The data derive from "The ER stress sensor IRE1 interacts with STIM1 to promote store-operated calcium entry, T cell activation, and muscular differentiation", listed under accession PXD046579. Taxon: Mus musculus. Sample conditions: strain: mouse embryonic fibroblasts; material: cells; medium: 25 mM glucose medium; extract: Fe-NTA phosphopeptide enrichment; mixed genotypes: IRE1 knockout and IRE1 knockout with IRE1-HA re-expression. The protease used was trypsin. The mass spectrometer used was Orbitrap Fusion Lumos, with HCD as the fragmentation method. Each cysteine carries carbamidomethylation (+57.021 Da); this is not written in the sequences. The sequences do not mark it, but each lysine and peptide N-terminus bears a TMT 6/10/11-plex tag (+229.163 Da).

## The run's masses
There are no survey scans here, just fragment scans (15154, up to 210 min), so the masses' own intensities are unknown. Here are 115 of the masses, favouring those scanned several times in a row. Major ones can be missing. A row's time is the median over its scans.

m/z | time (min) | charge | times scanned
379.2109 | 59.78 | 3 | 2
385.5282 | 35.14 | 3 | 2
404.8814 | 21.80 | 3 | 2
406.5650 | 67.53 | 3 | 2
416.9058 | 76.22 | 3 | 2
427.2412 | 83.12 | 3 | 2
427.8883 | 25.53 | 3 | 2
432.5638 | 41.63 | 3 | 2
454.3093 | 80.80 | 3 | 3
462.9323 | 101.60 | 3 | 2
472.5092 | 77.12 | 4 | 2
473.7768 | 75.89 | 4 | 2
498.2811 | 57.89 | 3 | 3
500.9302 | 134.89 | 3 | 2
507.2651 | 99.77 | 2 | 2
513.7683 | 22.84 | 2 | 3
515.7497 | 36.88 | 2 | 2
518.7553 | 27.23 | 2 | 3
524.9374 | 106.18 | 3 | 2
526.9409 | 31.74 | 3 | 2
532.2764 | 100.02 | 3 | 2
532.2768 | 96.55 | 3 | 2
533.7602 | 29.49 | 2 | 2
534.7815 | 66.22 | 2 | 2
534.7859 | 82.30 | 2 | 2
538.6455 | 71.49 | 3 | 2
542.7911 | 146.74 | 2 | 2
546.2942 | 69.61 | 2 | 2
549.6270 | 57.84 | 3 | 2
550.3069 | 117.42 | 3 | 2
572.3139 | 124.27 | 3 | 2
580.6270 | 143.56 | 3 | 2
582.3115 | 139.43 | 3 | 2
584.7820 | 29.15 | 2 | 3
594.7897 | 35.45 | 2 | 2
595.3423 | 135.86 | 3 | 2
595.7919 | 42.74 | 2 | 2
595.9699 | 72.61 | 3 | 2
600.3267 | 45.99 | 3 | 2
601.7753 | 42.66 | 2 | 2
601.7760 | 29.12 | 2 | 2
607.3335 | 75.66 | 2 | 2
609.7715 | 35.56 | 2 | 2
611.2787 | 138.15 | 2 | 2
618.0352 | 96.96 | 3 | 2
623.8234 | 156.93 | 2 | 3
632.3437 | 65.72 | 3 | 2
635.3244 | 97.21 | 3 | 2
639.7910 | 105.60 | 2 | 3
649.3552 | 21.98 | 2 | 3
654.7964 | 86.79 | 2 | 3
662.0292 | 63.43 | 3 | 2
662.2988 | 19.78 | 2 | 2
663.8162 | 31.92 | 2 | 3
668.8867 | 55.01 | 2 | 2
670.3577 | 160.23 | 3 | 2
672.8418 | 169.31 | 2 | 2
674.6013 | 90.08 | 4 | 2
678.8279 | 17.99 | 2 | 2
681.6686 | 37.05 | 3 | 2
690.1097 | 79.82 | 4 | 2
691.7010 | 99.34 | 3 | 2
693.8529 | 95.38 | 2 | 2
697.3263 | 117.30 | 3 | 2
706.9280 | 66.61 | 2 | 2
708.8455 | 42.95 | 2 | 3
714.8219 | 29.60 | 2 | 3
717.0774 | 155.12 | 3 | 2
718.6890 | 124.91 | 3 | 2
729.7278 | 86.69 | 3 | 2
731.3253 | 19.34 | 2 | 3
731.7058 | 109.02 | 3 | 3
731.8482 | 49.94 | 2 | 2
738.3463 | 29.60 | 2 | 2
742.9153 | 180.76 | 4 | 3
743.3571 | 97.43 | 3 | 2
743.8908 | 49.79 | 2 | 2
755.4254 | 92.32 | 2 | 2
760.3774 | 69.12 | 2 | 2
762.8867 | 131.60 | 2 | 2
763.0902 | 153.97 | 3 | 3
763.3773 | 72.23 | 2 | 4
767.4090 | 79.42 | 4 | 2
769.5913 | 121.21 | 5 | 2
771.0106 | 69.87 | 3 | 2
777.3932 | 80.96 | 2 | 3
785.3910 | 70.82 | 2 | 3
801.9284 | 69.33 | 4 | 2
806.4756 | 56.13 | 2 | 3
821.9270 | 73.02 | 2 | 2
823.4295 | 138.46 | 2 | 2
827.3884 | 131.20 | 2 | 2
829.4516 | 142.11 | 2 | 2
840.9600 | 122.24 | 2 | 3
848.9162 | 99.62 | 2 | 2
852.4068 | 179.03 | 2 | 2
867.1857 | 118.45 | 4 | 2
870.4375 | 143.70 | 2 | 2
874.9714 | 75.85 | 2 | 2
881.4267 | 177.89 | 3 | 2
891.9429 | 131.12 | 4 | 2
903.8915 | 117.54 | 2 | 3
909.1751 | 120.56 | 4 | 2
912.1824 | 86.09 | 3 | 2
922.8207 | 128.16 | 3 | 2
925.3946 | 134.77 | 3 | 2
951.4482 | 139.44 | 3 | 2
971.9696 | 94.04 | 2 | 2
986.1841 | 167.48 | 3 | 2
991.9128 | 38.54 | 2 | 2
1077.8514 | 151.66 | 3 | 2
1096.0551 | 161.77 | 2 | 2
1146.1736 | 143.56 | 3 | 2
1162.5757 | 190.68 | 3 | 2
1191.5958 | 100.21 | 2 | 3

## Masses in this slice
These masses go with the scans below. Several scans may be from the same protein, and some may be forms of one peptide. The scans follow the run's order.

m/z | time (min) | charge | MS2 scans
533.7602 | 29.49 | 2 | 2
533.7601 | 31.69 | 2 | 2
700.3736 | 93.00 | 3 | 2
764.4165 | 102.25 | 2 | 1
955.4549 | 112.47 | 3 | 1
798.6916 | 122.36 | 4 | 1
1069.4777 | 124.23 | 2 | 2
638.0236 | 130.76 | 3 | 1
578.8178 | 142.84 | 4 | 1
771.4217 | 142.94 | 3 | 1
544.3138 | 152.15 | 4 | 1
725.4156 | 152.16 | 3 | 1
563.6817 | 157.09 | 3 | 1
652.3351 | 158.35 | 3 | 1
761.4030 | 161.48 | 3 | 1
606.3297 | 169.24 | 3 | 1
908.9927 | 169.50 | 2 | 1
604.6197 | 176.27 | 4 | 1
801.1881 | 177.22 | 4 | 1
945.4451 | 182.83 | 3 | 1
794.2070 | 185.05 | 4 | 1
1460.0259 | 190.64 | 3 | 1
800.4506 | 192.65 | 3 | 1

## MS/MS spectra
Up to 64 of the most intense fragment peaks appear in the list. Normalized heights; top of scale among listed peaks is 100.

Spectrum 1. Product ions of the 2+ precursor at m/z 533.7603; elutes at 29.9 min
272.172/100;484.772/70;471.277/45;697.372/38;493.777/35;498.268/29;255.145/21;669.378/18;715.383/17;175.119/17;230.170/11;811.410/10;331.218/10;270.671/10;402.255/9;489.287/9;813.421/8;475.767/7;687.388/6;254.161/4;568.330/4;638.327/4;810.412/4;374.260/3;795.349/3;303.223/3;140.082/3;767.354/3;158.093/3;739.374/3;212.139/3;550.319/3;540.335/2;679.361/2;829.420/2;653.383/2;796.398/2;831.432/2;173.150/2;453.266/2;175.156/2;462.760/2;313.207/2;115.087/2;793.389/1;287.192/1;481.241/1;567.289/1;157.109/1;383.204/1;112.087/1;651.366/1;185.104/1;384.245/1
Suggested sequence: TAS(ph)PEPR (confident)
From: Chromosome alignment-maintaining phosphoprotein 1 (Champ1, Q8K327)
Ion assignments: 272.172 y2; 484.772 precursor-H3PO4 2+; 471.277 b3-H3PO4; 697.372 b5-H3PO4; 498.268 y4; 255.145 y2-NH3; 175.119 y1; 230.170 cleaved tag; 331.218 b1; 402.255 b2; 254.161 y2-H2O; 568.330 b4-H3PO4; 638.327 y6-H3PO4; 374.260 a2; 795.349 b5; 303.223 a1; 767.354 a5; 158.093 y1-NH3; 481.241 y4-NH3; 567.289 y5-H3PO4; 157.109 y1-H2O; 383.204 y3-H2O; 112.087 imm. R-NH3; 384.245 b2-H2O

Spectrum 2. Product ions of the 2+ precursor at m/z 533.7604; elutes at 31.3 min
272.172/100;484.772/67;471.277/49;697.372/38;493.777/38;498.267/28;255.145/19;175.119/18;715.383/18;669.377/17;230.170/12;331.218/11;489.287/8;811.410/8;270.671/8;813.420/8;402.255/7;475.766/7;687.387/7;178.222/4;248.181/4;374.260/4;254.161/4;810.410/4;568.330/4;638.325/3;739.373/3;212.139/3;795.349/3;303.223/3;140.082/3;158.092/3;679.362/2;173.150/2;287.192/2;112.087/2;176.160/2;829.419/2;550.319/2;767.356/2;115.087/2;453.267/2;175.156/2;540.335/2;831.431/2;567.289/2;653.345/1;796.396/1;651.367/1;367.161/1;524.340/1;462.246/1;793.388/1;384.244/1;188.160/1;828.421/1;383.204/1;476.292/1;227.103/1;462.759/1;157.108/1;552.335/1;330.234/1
The same precursor as scan 1. Shared peaks include that scan's b1, b2, b5, y1, y2 and y4.
Suggested sequence: TAS(ph)PEPR (confident)
From: Chromosome alignment-maintaining phosphoprotein 1 (Champ1, Q8K327)
Ion assignments: 272.172 y2; 484.772 precursor-H3PO4 2+; 471.277 b3-H3PO4; 697.372 b5-H3PO4; 498.267 y4; 255.145 y2-NH3; 175.119 y1; 230.170 cleaved tag; 331.218 b1; 402.255 b2; 374.260 a2; 254.161 y2-H2O; 568.330 b4-H3PO4; 638.325 y6-H3PO4; 795.349 b5; 303.223 a1; 158.092 y1-NH3; 112.087 imm. R-NH3; 767.356 a5; 567.289 y5-H3PO4; 384.244 b2-H2O; 383.204 y3-H2O; 227.103 int PE; 157.108 y1-H2O

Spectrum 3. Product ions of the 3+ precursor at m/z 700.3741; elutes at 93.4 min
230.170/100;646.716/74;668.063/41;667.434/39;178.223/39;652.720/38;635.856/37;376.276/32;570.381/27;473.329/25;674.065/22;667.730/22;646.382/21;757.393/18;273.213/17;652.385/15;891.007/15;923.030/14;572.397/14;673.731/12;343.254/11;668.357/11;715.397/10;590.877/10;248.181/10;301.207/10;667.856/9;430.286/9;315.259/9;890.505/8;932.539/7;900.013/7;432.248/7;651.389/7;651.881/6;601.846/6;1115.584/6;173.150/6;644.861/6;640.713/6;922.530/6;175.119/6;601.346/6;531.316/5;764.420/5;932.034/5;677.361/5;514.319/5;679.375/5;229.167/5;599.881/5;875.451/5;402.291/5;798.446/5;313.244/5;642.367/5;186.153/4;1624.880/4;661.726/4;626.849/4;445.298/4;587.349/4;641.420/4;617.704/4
Suggested sequence: LSM(ox)EDSKS(ph)PPPK (likely); else LSM(ox)EDS(ph)KSPPPK (unlikely)
From: Regulation of nuclear pre-mRNA domain-containing protein 1B (Rprd1b, Q9CSU0)
Ion assignments, taking the likeliest candidate: 230.170 cleaved tag; 667.434 y4; 376.276 y1; 570.381 y3; 473.329 y2; 757.393 b5-CH4SO; 343.254 b1; 668.357 b8-H3PO4 2+ isotope; 590.877 y7-H3PO4 2+; 667.856 b8-H3PO4 2+; 430.286 b2; 315.259 a1; 402.291 a2; 642.367 b4-CH4SO; 587.349 y6-H2O 2+

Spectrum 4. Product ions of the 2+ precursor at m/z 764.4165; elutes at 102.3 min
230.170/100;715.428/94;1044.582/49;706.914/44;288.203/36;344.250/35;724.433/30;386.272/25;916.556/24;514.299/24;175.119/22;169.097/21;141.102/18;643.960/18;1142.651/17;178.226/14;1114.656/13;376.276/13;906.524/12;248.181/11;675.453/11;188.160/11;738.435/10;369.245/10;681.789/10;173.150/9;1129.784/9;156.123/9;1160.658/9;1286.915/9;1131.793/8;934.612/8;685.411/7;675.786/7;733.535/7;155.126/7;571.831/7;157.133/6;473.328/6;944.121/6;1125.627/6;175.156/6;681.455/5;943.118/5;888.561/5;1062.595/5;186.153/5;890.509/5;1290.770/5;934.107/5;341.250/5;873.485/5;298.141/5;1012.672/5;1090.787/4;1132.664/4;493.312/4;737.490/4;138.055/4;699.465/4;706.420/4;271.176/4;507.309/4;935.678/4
Suggested sequence: RPGPPLS(ph)PEIR (confident)
From: Chromosome alignment-maintaining phosphoprotein 1 (Champ1, Q8K327)
Ion assignments: 230.170 cleaved tag; 715.428 precursor-H3PO4 2+; 1044.582 y10-H3PO4; 288.203 y2; 386.272 b1; 916.556 b7-H3PO4; 514.299 y4; 175.119 y1; 1142.651 b9-H3PO4; 571.831 b9-H3PO4 2+; 890.509 y8-H3PO4; 271.176 y2-NH3; 507.309 b8-H3PO4 2+

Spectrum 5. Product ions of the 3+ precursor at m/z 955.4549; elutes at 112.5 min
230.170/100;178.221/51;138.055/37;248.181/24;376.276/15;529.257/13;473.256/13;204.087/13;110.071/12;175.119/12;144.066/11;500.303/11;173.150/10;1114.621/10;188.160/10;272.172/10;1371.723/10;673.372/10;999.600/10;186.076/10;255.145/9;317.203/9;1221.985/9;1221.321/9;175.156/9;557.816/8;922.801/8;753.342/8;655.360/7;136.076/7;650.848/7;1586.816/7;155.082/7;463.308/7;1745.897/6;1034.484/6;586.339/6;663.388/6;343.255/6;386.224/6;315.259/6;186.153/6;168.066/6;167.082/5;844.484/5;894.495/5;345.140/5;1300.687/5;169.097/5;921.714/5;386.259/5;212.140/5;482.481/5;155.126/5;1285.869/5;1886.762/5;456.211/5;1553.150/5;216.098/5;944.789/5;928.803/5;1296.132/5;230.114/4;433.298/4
Suggested sequence: SS(ph)SISYSQESGAAADDIKPCPR (possible); else SSS(ph)ISYSQESGAAADDIKPCPR (possible)
From: E3 ubiquitin-protein ligase RNF19A (Rnf19a, P50636)
Ion assignments, taking the likeliest candidate: 230.170 cleaved tag; 529.257 y4; 473.256 b3-H3PO4; 175.119 y1; 500.303 y6 2+; 1114.621 y7; 272.172 y2; 1371.723 y10; 673.372 b5-H3PO4; 999.600 y6; 255.145 y2-NH3; 317.203 b1; 557.816 y7 2+; 922.801 precursor-H3PO4 3+; 753.342 b5-H2O; 136.076 imm. Y; 650.848 y9 2+; 1586.816 y13; 586.339 b4-H3PO4; 386.224 b2-H3PO4; 345.140 int SQE; 1300.687 y9; 456.211 a2; 216.098 int SGA

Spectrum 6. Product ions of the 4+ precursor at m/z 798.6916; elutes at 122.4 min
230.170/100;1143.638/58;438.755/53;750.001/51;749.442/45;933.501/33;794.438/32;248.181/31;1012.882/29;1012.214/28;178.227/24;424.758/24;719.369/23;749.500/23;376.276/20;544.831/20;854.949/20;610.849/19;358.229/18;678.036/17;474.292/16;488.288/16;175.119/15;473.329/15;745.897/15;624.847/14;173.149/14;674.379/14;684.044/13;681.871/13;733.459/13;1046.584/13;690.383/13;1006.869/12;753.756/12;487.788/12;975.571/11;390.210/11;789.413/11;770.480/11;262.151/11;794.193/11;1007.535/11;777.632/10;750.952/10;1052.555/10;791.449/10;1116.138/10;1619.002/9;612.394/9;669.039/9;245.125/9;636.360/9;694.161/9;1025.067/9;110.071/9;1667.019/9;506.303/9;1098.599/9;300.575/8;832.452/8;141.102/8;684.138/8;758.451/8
Suggested sequence: KCEVLCNQSNKPITLTVEQSR (confident)
From: Transmembrane 9 superfamily member 4 (Tm9sf4, Q8BH24)
Ion assignments: 230.170 cleaved tag; 1143.638 y10; 438.755 b3 2+; 933.501 y8; 794.438 precursor-NH3 4+; 719.369 y6; 544.831 b5 2+; 488.288 b4 2+; 175.119 y1; 745.897 b8 2+; 624.847 b6 2+; 681.871 b7 2+; 1046.584 y9; 753.756 b13 3+; 975.571 b4; 390.210 y3; 789.413 b9 2+; 262.151 y2; 794.193 precursor-H2O 4+; 750.952 y11 2+; 1052.555 y16 2+; 245.125 y2-NH3; 1025.067 b11 2+; 832.452 y7

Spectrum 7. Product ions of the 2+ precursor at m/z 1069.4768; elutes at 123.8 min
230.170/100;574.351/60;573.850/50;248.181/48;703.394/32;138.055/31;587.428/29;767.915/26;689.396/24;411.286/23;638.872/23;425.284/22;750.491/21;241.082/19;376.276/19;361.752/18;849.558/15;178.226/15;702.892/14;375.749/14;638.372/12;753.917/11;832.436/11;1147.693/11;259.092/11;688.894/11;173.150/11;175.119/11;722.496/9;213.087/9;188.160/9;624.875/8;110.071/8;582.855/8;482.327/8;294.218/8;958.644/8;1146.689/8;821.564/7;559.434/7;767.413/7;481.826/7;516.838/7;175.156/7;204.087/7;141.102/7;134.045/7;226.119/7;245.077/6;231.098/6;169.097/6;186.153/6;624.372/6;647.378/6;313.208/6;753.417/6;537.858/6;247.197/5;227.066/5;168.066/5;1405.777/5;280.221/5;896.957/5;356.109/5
Suggested sequence: KYVIS(ph)DEEEEEDD (confident)
From: RNA polymerase-associated protein LEO1 (Leo1, Q5XJE5)
Ion assignments: 230.170 cleaved tag; 574.351 b6-H3PO4 2+ isotope; 573.850 b6-H3PO4 2+; 587.428 b1; 750.491 b2; 849.558 b3; 702.892 b8-H3PO4 2+; 638.372 b7-H3PO4 2+; 722.496 a2; 1146.689 b6-H3PO4; 821.564 a3; 559.434 a1; 767.413 b9-H3PO4 2+; 134.045 y1

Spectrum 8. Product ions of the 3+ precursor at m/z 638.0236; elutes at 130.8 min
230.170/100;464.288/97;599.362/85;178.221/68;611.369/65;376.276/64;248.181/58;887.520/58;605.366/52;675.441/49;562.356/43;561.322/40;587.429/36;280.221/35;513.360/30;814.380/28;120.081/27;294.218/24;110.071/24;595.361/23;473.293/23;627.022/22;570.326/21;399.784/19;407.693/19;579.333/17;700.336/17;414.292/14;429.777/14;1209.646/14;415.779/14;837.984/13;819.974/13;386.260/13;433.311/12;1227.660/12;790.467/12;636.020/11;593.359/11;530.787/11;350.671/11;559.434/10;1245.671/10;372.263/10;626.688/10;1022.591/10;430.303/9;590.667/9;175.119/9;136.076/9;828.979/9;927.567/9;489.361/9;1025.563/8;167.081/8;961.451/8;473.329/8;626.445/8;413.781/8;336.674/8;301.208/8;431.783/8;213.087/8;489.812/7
Suggested sequence: KPSSS(ph)PDLWK (confident)
From: Chromosome alignment-maintaining phosphoprotein 1 (Champ1, Q8K327)
Ion assignments: 230.170 cleaved tag; 464.288 b5-H3PO4 2+; 376.276 y1; 887.520 y5; 605.366 precursor-H3PO4 3+; 675.441 y3; 562.356 y2; 587.429 b1; 294.218 b1 2+; 570.326 b7-H3PO4 2+; 429.777 b4 2+; 386.260 b3 2+; 1227.660 y9-H3PO4; 790.467 y4; 559.434 a1; 927.567 b5-H3PO4

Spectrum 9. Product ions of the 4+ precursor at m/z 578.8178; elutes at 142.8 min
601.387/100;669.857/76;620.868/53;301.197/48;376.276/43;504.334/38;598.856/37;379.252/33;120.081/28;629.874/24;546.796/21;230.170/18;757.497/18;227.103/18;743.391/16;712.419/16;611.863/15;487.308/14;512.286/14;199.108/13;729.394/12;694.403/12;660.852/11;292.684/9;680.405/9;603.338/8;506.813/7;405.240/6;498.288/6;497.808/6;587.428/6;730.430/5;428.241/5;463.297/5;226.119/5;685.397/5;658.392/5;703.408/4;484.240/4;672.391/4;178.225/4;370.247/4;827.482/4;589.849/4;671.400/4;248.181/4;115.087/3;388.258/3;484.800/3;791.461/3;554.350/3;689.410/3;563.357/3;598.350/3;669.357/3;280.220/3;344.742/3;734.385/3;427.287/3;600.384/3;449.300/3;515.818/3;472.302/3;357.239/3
Suggested sequence: KTS(ph)PASLDFPEPQK (probable)
From: Chromosome alignment-maintaining phosphoprotein 1 (Champ1, Q8K327)
Ion assignments: 601.387 y3; 669.857 b8 2+; 620.868 b8-H3PO4 2+; 301.197 y3 2+; 376.276 y1; 504.334 y2; 379.252 b3-H3PO4 2+; 120.081 imm. F; 546.796 b6-H2O 2+; 230.170 cleaved tag; 757.497 b3-H3PO4; 227.103 int PE; 743.391 b9 2+; 712.419 y4-H2O; 487.308 y2-NH3; 512.286 b5 2+; 199.108 int PE-CO; 729.394 y11 2+; 694.403 b9-H3PO4 2+; 660.852 b8-H2O 2+; 292.684 y3-NH3 2+; 603.338 b7-H2O 2+; 506.813 b6-H3PO4 2+; 405.240 y5-H2O 2+; 587.428 b1; 730.430 y4; 428.241 b3 2+; 463.297 b5-H3PO4 2+; 226.119 int PQ; 484.240 int PASLD; 827.482 y5; 563.357 b7-H3PO4 2+; 344.742 b2 2+; 734.385 b9-H2O 2+

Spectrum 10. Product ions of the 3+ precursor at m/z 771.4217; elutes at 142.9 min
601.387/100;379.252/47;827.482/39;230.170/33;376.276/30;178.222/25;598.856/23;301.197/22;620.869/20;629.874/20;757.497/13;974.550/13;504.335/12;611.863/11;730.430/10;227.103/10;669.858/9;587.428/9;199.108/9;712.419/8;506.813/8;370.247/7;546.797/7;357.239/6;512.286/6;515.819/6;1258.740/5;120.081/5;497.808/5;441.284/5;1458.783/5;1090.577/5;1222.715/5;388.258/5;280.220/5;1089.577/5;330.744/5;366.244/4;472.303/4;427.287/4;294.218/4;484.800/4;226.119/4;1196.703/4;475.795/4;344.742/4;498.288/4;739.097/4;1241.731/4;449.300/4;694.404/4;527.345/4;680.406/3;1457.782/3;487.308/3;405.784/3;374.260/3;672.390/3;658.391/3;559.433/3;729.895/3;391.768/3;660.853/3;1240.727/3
The same neutral mass as scan 9, in a different charge state and at about the same time. The peaks in common include scan 9's b5 2+, b8 2+, y1, y2, y3, y3 2+, y4 and y5.
Suggested sequence: KTS(ph)PASLDFPEPQK (confident)
From: Chromosome alignment-maintaining phosphoprotein 1 (Champ1, Q8K327)
Ion assignments: 601.387 y3; 379.252 b3-H3PO4 2+; 827.482 y5; 230.170 cleaved tag; 376.276 y1; 301.197 y3 2+; 620.869 b8-H3PO4 2+; 757.497 b3-H3PO4; 974.550 y6; 504.335 y2; 730.430 y4; 227.103 int PE; 669.858 b8 2+; 587.428 b1; 199.108 int PE-CO; 712.419 y4-H2O; 506.813 b6-H3PO4 2+; 546.797 b6-H2O 2+; 512.286 b5 2+; 120.081 imm. F; 1458.783 y11 isotope; 1090.577 y7 isotope; 1089.577 y7; 294.218 b1 2+; 226.119 int PQ; 344.742 b2 2+; 1241.731 b8-H3PO4 isotope; 694.404 b9-H3PO4 2+; 1457.782 y11; 487.308 y2-NH3; 559.433 a1; 660.853 b8-H2O 2+; 1240.727 b8-H3PO4

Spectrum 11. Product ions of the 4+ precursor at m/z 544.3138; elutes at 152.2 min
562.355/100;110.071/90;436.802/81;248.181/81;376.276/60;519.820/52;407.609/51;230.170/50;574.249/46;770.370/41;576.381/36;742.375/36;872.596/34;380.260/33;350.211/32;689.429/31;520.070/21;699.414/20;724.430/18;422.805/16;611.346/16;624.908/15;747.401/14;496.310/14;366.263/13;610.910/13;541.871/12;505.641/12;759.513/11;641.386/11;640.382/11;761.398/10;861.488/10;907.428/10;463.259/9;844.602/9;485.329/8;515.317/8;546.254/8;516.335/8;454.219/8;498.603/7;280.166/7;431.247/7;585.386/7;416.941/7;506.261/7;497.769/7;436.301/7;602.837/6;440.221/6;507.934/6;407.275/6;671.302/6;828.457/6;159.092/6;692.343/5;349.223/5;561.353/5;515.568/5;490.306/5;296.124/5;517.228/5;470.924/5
Suggested sequence: KTALPLS(ph)PEHWK (confident)
From: Chromosome alignment-maintaining phosphoprotein 1 (Champ1, Q8K327)
Ion assignments: 562.355 y2; 110.071 imm. H; 436.802 b4 2+; 376.276 y1; 519.820 precursor-H3PO4 4+; 230.170 cleaved tag; 576.381 b7-H3PO4 2+; 872.596 b4; 380.260 b3 2+; 350.211 y3 2+; 689.429 b9-H3PO4 2+; 520.070 precursor-H3PO4 4+ isotope; 699.414 y3; 624.908 b8-H3PO4 2+; 541.871 b6 2+; 759.513 b3; 463.259 y5 2+; 844.602 a4; 485.329 b5 2+; 497.769 y6-H3PO4 2+; 602.837 y8-H3PO4 2+; 828.457 y4; 159.092 imm. W

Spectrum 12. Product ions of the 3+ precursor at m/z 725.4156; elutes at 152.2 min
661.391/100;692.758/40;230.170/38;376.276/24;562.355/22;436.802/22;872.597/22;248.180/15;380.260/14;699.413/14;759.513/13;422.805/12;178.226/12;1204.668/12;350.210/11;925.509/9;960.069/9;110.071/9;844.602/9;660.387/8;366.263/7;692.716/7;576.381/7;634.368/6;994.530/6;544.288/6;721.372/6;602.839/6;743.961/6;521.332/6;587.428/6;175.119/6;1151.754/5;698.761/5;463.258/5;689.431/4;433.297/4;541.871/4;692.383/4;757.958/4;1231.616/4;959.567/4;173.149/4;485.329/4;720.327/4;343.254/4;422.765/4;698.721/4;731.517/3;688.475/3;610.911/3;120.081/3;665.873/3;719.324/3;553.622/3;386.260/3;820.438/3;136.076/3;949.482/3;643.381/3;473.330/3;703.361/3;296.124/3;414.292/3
Same neutral mass as scan 11, in a different charge state and at about the same time. Shared peaks include that scan's b4 2+, b5 2+, b6 2+, y1, y2, y3, y3 2+ and y5 2+.
Suggested sequence: KTALPLS(ph)PEHWK (confident)
From: Chromosome alignment-maintaining phosphoprotein 1 (Champ1, Q8K327)
Ion assignments: 692.758 precursor-H3PO4 3+; 230.170 cleaved tag; 376.276 y1; 562.355 y2; 436.802 b4 2+; 872.597 b4; 380.260 b3 2+; 699.413 y3; 759.513 b3; 1204.668 y8-H3PO4; 350.210 y3 2+; 925.509 y5; 110.071 imm. H; 844.602 a4; 576.381 b7-H3PO4 2+; 994.530 y6-H3PO4; 602.839 y8-H3PO4 2+; 587.428 b1; 1151.754 b7-H3PO4; 463.258 y5 2+; 689.431 b9-H3PO4 2+; 541.871 b6 2+; 757.958 b10-H3PO4 2+; 485.329 b5 2+; 731.517 a3; 688.475 b2

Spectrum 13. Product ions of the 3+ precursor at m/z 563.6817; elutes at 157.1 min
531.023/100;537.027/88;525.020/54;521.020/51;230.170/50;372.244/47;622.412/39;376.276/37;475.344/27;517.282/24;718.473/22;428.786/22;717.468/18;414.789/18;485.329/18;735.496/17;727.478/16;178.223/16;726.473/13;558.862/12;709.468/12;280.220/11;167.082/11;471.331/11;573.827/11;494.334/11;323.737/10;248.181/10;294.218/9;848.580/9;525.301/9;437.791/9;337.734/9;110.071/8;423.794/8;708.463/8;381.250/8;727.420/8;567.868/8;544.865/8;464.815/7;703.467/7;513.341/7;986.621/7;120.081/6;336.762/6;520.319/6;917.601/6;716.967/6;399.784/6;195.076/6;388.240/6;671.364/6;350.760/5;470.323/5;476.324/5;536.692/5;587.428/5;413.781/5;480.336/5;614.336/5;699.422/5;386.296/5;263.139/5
Suggested sequence: KSS(ph)LLFVK (confident)
From: Ribonuclease H2 subunit B (Rnaseh2b, Q80ZV0)
Ion assignments: 531.023 precursor-H3PO4 3+; 230.170 cleaved tag; 372.244 b3-H3PO4 2+; 622.412 y3; 376.276 y1; 475.344 y2; 718.473 y4-NH3; 428.786 b4-H3PO4 2+; 485.329 b5-H3PO4 2+; 735.496 y4; 558.862 b6-H3PO4 2+; 294.218 b1 2+; 848.580 y5; 337.734 b2 2+; 120.081 imm. F; 917.601 y6-H3PO4; 587.428 b1

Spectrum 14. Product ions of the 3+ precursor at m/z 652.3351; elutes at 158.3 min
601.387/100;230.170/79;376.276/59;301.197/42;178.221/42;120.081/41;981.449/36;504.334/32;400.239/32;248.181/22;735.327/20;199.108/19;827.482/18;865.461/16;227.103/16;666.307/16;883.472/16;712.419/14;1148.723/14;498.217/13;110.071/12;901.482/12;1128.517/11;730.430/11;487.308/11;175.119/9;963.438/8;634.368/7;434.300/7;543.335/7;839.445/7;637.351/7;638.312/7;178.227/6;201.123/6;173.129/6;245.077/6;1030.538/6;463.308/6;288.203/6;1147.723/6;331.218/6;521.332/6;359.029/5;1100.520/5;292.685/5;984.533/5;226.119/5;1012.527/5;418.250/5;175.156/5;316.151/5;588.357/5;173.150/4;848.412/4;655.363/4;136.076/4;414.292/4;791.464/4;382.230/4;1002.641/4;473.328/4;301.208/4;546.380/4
Compared with scan 9, the neutral mass is about 357.26 Da lighter. Recurring here: scan 9's y1, y2, y3, y3 2+, y4 and y5.
Suggested sequence: TS(ph)PASLDFPEPQK (confident)
From: Chromosome alignment-maintaining phosphoprotein 1 (Champ1, Q8K327)
Ion assignments: 601.387 y3; 230.170 cleaved tag; 376.276 y1; 301.197 y3 2+; 120.081 imm. F; 981.449 b7; 504.334 y2; 400.239 b2-H3PO4; 735.327 b5-H2O; 199.108 int PE-CO; 827.482 y5; 227.103 int PE; 666.307 b4; 883.472 b7-H3PO4; 712.419 y4-H2O; 498.217 b2; 1128.517 b8; 730.430 y4; 487.308 y2-NH3; 963.438 b7-H2O; 638.312 a4; 201.123 int SL; 173.129 int SL-CO; 1030.538 b8-H3PO4; 331.218 b1; 1100.520 a8; 292.685 y3-NH3 2+; 226.119 int PQ; 316.151 int SLD; 848.412 b6-H2O; 655.363 b5-H3PO4

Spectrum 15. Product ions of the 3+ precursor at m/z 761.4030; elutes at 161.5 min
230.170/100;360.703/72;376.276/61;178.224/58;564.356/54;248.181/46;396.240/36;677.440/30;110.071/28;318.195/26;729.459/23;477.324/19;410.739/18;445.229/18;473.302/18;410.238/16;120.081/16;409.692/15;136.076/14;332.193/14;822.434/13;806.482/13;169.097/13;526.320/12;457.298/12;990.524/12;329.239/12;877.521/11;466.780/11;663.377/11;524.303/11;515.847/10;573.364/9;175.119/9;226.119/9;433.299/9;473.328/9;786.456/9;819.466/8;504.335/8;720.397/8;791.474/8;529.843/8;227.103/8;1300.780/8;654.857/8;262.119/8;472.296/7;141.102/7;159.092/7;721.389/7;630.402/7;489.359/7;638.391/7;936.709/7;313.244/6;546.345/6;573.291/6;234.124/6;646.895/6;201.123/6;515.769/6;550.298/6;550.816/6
Suggested sequence: VQS(ph)HGVLNFNAELSTK (confident)
From: E3 ubiquitin-protein ligase RNF213 (Rnf213, E9Q555)
Ion assignments: 230.170 cleaved tag; 360.703 b5-H3PO4 2+; 376.276 y1; 564.356 y3; 677.440 y4; 110.071 imm. H; 477.324 y2; 410.238 b6-H3PO4 2+; 120.081 imm. F; 409.692 b5 2+; 332.193 b4-H3PO4 2+; 806.482 y5; 526.320 b3-H3PO4; 457.298 b2; 329.239 b1; 877.521 y6; 466.780 b7-H3PO4 2+; 663.377 b4-H3PO4; 819.466 b6-H3PO4; 720.397 b5-H3PO4; 262.119 int NF; 546.345 y3-H2O; 234.124 int NF-CO; 201.123 int LS; 515.769 b7 2+

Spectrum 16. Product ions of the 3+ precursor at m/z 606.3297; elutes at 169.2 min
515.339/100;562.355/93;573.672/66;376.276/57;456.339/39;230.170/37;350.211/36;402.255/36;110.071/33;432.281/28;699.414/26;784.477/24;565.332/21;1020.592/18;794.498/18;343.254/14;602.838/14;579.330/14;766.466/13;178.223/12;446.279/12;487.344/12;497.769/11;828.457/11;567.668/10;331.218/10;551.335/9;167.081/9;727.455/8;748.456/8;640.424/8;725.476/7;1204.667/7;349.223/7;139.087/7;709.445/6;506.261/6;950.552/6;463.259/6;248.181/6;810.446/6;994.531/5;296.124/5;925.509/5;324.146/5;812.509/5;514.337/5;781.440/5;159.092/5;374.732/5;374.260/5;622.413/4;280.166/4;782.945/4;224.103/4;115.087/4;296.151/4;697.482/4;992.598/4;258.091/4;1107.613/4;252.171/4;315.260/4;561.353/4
Against scan 12, this peptide measures about 357.26 Da lighter. Recurring here: that scan's y1, y2, y3, y3 2+, y5 and y5 2+. Moved by the same mass: that scan's b2 to 331.218 (b1 here), b3 to 402.255 (b2 here), b4 to 515.339 (b3 here).
Suggested sequence: TALPLS(ph)PEHWK (confident)
From: Chromosome alignment-maintaining phosphoprotein 1 (Champ1, Q8K327)
Ion assignments: 515.339 b3; 562.355 y2; 573.672 precursor-H3PO4 3+; 376.276 y1; 230.170 cleaved tag; 350.211 y3 2+; 402.255 b2; 110.071 imm. H; 699.414 y3; 1020.592 b8-H3PO4; 794.498 b6-H3PO4; 602.838 y8-H3PO4 2+; 579.330 b9-H3PO4 2+; 487.344 a3; 497.769 y6-H3PO4 2+; 828.457 y4; 331.218 b1; 725.476 b5; 1204.667 y8-H3PO4; 463.259 y5 2+; 810.446 y4-H2O; 994.531 y6-H3PO4; 925.509 y5; 324.146 int HW; 159.092 imm. W; 374.260 a2; 296.151 int HW-CO; 697.482 a5; 1107.613 y7-H3PO4

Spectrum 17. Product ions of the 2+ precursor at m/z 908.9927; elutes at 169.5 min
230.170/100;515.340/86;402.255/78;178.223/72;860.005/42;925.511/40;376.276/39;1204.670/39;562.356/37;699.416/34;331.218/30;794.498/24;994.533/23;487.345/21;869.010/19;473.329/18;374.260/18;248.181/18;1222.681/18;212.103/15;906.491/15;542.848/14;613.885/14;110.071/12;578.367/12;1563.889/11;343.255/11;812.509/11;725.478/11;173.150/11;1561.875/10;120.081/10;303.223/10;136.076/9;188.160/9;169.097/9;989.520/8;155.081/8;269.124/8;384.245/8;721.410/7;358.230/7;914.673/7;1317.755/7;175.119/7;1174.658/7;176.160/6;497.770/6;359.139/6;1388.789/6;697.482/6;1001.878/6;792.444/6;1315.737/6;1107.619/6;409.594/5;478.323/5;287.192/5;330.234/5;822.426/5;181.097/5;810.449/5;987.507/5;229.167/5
Same neutral mass as scan 16, in a different charge state and at about the same time. Recurring here: scan 16's b1, b2, b3, b5, y1, y2, y3 and y5.
Suggested sequence: TALPLS(ph)PEHWK (confident)
From: Chromosome alignment-maintaining phosphoprotein 1 (Champ1, Q8K327)
Ion assignments: 230.170 cleaved tag; 515.340 b3; 402.255 b2; 860.005 precursor-H3PO4 2+; 925.511 y5; 376.276 y1; 1204.670 y8-H3PO4; 562.356 y2; 699.416 y3; 331.218 b1; 794.498 b6-H3PO4; 994.533 y6-H3PO4; 487.345 a3; 374.260 a2; 110.071 imm. H; 725.478 b5; 303.223 a1; 989.520 b7; 384.245 b2-H2O; 1317.755 y9-H3PO4; 497.770 y6-H3PO4 2+; 1388.789 y10-H3PO4; 697.482 a5; 1107.619 y7-H3PO4; 810.449 y4-H2O

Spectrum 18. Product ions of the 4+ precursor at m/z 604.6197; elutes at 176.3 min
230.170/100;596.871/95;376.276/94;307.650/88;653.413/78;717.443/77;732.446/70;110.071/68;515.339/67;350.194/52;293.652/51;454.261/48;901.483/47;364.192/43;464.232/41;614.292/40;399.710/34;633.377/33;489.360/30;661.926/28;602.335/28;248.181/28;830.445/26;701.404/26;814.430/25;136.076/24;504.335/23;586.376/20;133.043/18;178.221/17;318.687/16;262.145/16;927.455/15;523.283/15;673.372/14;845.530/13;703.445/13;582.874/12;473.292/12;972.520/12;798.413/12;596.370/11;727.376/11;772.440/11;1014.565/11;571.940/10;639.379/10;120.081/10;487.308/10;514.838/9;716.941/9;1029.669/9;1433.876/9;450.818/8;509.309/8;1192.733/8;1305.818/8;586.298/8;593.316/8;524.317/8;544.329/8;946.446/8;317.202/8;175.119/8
Suggested sequence: KITVEYLQHIVEQK (confident)
From: E3 ubiquitin-protein ligase RNF213 (Rnf213, E9Q555)
Ion assignments: 230.170 cleaved tag; 596.871 b6 2+; 376.276 y1; 653.413 b7 2+; 717.443 b8 2+; 732.446 y4; 110.071 imm. H; 515.339 b5 2+; 633.377 y3; 136.076 imm. Y; 504.335 y2; 845.530 y5; 487.308 y2-NH3; 1029.669 b5; 1433.876 b8; 450.818 b4 2+; 1192.733 b6; 1305.818 b7; 524.317 b9 3+

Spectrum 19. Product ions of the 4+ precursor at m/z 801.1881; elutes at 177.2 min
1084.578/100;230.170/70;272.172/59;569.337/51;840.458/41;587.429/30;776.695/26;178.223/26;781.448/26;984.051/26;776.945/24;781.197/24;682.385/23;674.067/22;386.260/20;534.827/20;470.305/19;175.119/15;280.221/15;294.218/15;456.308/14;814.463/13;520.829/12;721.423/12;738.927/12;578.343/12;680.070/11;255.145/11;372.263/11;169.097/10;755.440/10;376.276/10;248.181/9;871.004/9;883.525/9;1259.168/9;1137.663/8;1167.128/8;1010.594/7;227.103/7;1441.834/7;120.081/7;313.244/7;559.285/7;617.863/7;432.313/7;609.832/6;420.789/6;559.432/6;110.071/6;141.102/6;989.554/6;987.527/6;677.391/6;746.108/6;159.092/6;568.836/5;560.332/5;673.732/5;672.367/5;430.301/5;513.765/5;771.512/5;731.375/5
Suggested sequence: KPSPAES(ph)PELWKPFPAIASEPR (confident)
From: Chromosome alignment-maintaining phosphoprotein 1 (Champ1, Q8K327)
Ion assignments: 1084.578 y10; 230.170 cleaved tag; 272.172 y2; 569.337 b7-H3PO4 2+; 840.458 y8; 587.429 b1; 776.695 precursor-H3PO4 4+; 984.051 y15 2+; 776.945 precursor-H3PO4 4+ isotope; 682.385 b9-H3PO4 2+; 386.260 b3 2+; 534.827 b6 2+; 470.305 b5 2+; 175.119 y1; 294.218 b1 2+; 814.463 y12 2+; 721.423 y11 2+; 738.927 b10-H3PO4 2+; 255.145 y2-NH3; 169.097 int PA; 871.004 y13 2+; 883.525 int PELWK; 1259.168 y21-H3PO4 2+; 1137.663 b7-H3PO4; 1167.128 y19-H3PO4 2+; 1010.594 b12-H3PO4 2+; 227.103 int PE; 1441.834 y11; 120.081 imm. F; 559.285 y5; 617.863 b8-H3PO4 2+; 559.432 a1; 141.102 int PA-CO; 987.527 y9; 159.092 imm. W; 672.367 y6; 771.512 b3; 731.375 b9 2+

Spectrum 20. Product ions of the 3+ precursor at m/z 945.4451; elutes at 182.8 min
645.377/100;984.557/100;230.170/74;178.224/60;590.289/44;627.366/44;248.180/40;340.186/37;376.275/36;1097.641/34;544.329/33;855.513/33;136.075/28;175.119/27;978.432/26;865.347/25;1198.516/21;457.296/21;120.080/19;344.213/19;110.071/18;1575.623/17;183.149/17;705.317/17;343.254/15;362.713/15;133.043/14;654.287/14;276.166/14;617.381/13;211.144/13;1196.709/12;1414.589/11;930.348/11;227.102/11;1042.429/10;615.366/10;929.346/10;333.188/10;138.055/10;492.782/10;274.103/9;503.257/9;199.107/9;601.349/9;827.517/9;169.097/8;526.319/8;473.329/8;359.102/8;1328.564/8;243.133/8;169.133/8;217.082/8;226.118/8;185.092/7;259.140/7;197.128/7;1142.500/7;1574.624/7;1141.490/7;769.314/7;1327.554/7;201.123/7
Suggested sequence: NLSTPLELVCSEGYLCDSGSM(ox)TR (confident)
From: E3 ubiquitin-protein ligase RNF213 (Rnf213, E9Q555)
Ion assignments: 645.377 b4; 984.557 b7; 230.170 cleaved tag; 590.289 y6-CH4SO; 627.366 b4-H2O; 340.186 int PLE; 1097.641 b8; 544.329 b3; 855.513 b6; 136.075 imm. Y; 175.119 y1; 978.432 y9-CH4SO; 865.347 y8-CH4SO; 1198.516 y11-CH4SO; 457.296 b2; 344.213 b1; 183.149 int PL-CO; 705.317 y7-CH4SO; 133.043 imm. C(cam); 654.287 y6; 276.166 y2; 617.381 a4; 211.144 int PL; 1196.709 b9; 1414.589 y13-CH4SO; 930.348 y8 isotope; 1042.429 y9; 929.346 y8; 274.103 int SEG; 503.257 y5-CH4SO; 199.107 int TP; 827.517 a6; 526.319 b3-H2O; 1328.564 y12-CH4SO isotope; 243.133 int LE; 217.082 int SE; 259.140 y2-NH3; 1142.500 y10-CH4SO isotope; 1574.624 y14-CH4SO; 1141.490 y10-CH4SO; 769.314 y7; 1327.554 y12-CH4SO; 201.123 int LS

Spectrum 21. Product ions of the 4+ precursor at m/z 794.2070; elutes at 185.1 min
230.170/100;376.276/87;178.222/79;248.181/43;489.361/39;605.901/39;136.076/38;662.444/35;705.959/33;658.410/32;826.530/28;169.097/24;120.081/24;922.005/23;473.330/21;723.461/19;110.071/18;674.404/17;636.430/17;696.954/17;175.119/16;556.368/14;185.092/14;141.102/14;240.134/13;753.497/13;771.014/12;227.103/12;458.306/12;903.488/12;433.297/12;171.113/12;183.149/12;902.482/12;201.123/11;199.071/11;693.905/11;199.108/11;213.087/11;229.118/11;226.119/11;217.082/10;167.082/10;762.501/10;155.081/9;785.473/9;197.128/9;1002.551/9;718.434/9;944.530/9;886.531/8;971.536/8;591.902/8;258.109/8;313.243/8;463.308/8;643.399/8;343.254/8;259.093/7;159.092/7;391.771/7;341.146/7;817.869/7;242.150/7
Suggested sequence: GLASKPVVLSLQQYDTEYSFLK (confident)
From: E3 ubiquitin-protein ligase RNF213 (Rnf213, E9Q555)
Ion assignments: 230.170 cleaved tag; 376.276 y1; 489.361 y2; 605.901 b8 2+; 136.076 imm. Y; 662.444 b9 2+; 705.959 b10 2+; 826.530 b12 2+; 120.081 imm. F; 723.461 y4; 636.430 y3; 696.954 b10-H2O 2+; 556.368 b7 2+; 753.497 b11-H2O 2+; 458.306 b5 2+; 762.501 b11 2+; 886.531 y5

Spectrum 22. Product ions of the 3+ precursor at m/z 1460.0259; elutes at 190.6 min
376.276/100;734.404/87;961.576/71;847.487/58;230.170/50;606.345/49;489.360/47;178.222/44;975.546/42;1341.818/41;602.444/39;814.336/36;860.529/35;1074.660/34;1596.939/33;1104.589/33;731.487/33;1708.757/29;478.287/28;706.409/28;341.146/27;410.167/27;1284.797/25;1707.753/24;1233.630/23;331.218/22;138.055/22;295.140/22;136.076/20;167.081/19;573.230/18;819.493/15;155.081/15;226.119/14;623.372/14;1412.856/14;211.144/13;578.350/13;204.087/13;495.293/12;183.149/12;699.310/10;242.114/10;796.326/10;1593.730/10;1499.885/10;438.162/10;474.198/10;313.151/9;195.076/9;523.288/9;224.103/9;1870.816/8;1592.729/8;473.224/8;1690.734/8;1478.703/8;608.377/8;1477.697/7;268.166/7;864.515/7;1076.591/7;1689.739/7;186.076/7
Suggested sequence: TFQQIQEEEDDDYPGSYS(ph)PQDPSAGPLLTEELIK (likely); else TFQQIQEEEDDDYPGS(ph)YSPQDPSAGPLLTEELIK (unlikely)
From: Regulation of nuclear pre-mRNA domain-containing protein 1B (Rprd1b, Q9CSU0)
Ion assignments, taking the likeliest candidate: 376.276 y1; 734.404 b4; 961.576 y6; 847.487 b5; 230.170 cleaved tag; 606.345 b3; 489.360 y2; 975.546 b6; 1341.818 y10; 602.444 y3; 860.529 y5; 1074.660 y7; 1596.939 y13; 1104.589 b7; 731.487 y4; 1708.757 b12 isotope; 478.287 b2; 706.409 a4; 341.146 int PQD; 1284.797 y9; 1707.753 b12; 1233.630 b8; 331.218 b1; 136.076 imm. Y; 819.493 a5; 155.081 int PG; 226.119 int PQ; 1412.856 y11; 211.144 int PL; 578.350 a3; 183.149 int PL-CO; 242.114 int PGS; 1593.730 b11 isotope; 1499.885 y12; 313.151 int PSAG; 523.288 int PSAGPL; 224.103 int PGS-H2O; 1870.816 b13; 1592.729 b11; 473.224 int LTEE; 1690.734 b12-NH3; 1478.703 b10 isotope; 1477.697 b10; 268.166 int GPL; 1076.591 a7; 1689.739 b12-H2O

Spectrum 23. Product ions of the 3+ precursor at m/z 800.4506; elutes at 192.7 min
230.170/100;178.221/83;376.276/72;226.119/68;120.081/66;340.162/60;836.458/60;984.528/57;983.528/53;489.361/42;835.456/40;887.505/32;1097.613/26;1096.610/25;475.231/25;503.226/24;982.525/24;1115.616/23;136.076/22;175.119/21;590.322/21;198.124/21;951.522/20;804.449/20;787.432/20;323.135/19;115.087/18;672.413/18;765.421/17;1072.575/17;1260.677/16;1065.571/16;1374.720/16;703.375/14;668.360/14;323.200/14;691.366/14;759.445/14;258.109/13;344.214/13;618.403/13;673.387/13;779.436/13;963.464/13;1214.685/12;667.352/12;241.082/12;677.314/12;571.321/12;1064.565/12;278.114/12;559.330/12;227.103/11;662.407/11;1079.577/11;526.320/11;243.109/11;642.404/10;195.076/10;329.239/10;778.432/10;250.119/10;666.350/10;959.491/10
Suggested sequence: VETLSQVEVILQQSAADIAR (probable)
From: Laminin subunit beta-1 (Lamb1, P02469)
Ion assignments: 230.170 cleaved tag; 887.505 b6; 1097.613 b8-H2O; 1115.616 b8; 175.119 y1; 672.413 b4; 1072.575 y10; 703.375 y7; 759.445 b5; 1214.685 b9; 559.330 b3; 329.239 b1; 959.491 y9

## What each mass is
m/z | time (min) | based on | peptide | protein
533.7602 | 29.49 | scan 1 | TAS(ph)PEPR | Champ1
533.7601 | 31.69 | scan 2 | TAS(ph)PEPR | Champ1
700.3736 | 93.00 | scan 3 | LSM(ox)EDSKS(ph)PPPK (site uncertain) | Rprd1b
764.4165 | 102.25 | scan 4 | RPGPPLS(ph)PEIR | Champ1
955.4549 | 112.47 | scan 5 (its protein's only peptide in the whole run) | SS(ph)SISYSQESGAAADDIKPCPR (site uncertain) | Rnf19a (rests on one peptide)
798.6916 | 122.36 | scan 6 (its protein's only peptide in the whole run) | KCEVLCNQSNKPITLTVEQSR | Tm9sf4 (rests on one peptide)
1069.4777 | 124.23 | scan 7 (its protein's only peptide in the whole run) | KYVIS(ph)DEEEEEDD | Leo1 (rests on one peptide)
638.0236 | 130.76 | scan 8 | KPSSS(ph)PDLWK | Champ1
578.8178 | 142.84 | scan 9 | KTS(ph)PASLDFPEPQK | Champ1
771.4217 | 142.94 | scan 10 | KTS(ph)PASLDFPEPQK | Champ1
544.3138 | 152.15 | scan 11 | KTALPLS(ph)PEHWK | Champ1
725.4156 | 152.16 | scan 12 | KTALPLS(ph)PEHWK | Champ1
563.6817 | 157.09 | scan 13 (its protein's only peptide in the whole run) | KSS(ph)LLFVK | Rnaseh2b (rests on one peptide)
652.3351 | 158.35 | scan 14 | TS(ph)PASLDFPEPQK | Champ1
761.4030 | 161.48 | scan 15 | VQS(ph)HGVLNFNAELSTK | Rnf213
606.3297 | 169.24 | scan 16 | TALPLS(ph)PEHWK | Champ1
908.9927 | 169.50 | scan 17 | TALPLS(ph)PEHWK | Champ1
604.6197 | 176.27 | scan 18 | KITVEYLQHIVEQK | Rnf213
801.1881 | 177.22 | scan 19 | KPSPAES(ph)PELWKPFPAIASEPR | Champ1
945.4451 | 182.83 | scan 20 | NLSTPLELVCSEGYLCDSGSM(ox)TR | Rnf213
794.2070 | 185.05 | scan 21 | GLASKPVVLSLQQYDTEYSFLK | Rnf213
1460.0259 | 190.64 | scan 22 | TFQQIQEEEDDDYPGSYS(ph)PQDPSAGPLLTEELIK (site uncertain) | Rprd1b
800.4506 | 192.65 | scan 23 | VETLSQVEVILQQSAADIAR | Lamb1

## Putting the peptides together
- Scans 1, 2, 4, 8, 9, 10, 11, 12, 14, 16, 17 and 19: 8 peptides of Chromosome alignment-maintaining phosphoprotein 1 (Champ1, Q8K327). These scans cover residues 263-291, 388-399, 410-420, 430-439 and 446-459 of its 802 residues.
- Scans 3 and 22: 2 peptides of Regulation of nuclear pre-mRNA domain-containing protein 1B (Rprd1b, Q9CSU0). These scans cover residues 127-138 and 149-182 of its 326 residues.
- Scans 15, 18, 20 and 21: 4 peptides of E3 ubiquitin-protein ligase RNF213 (Rnf213, E9Q555). These scans cover residues 3298-3319, 3838-3860, 4599-4614 and 4689-4702 of its 5148 residues.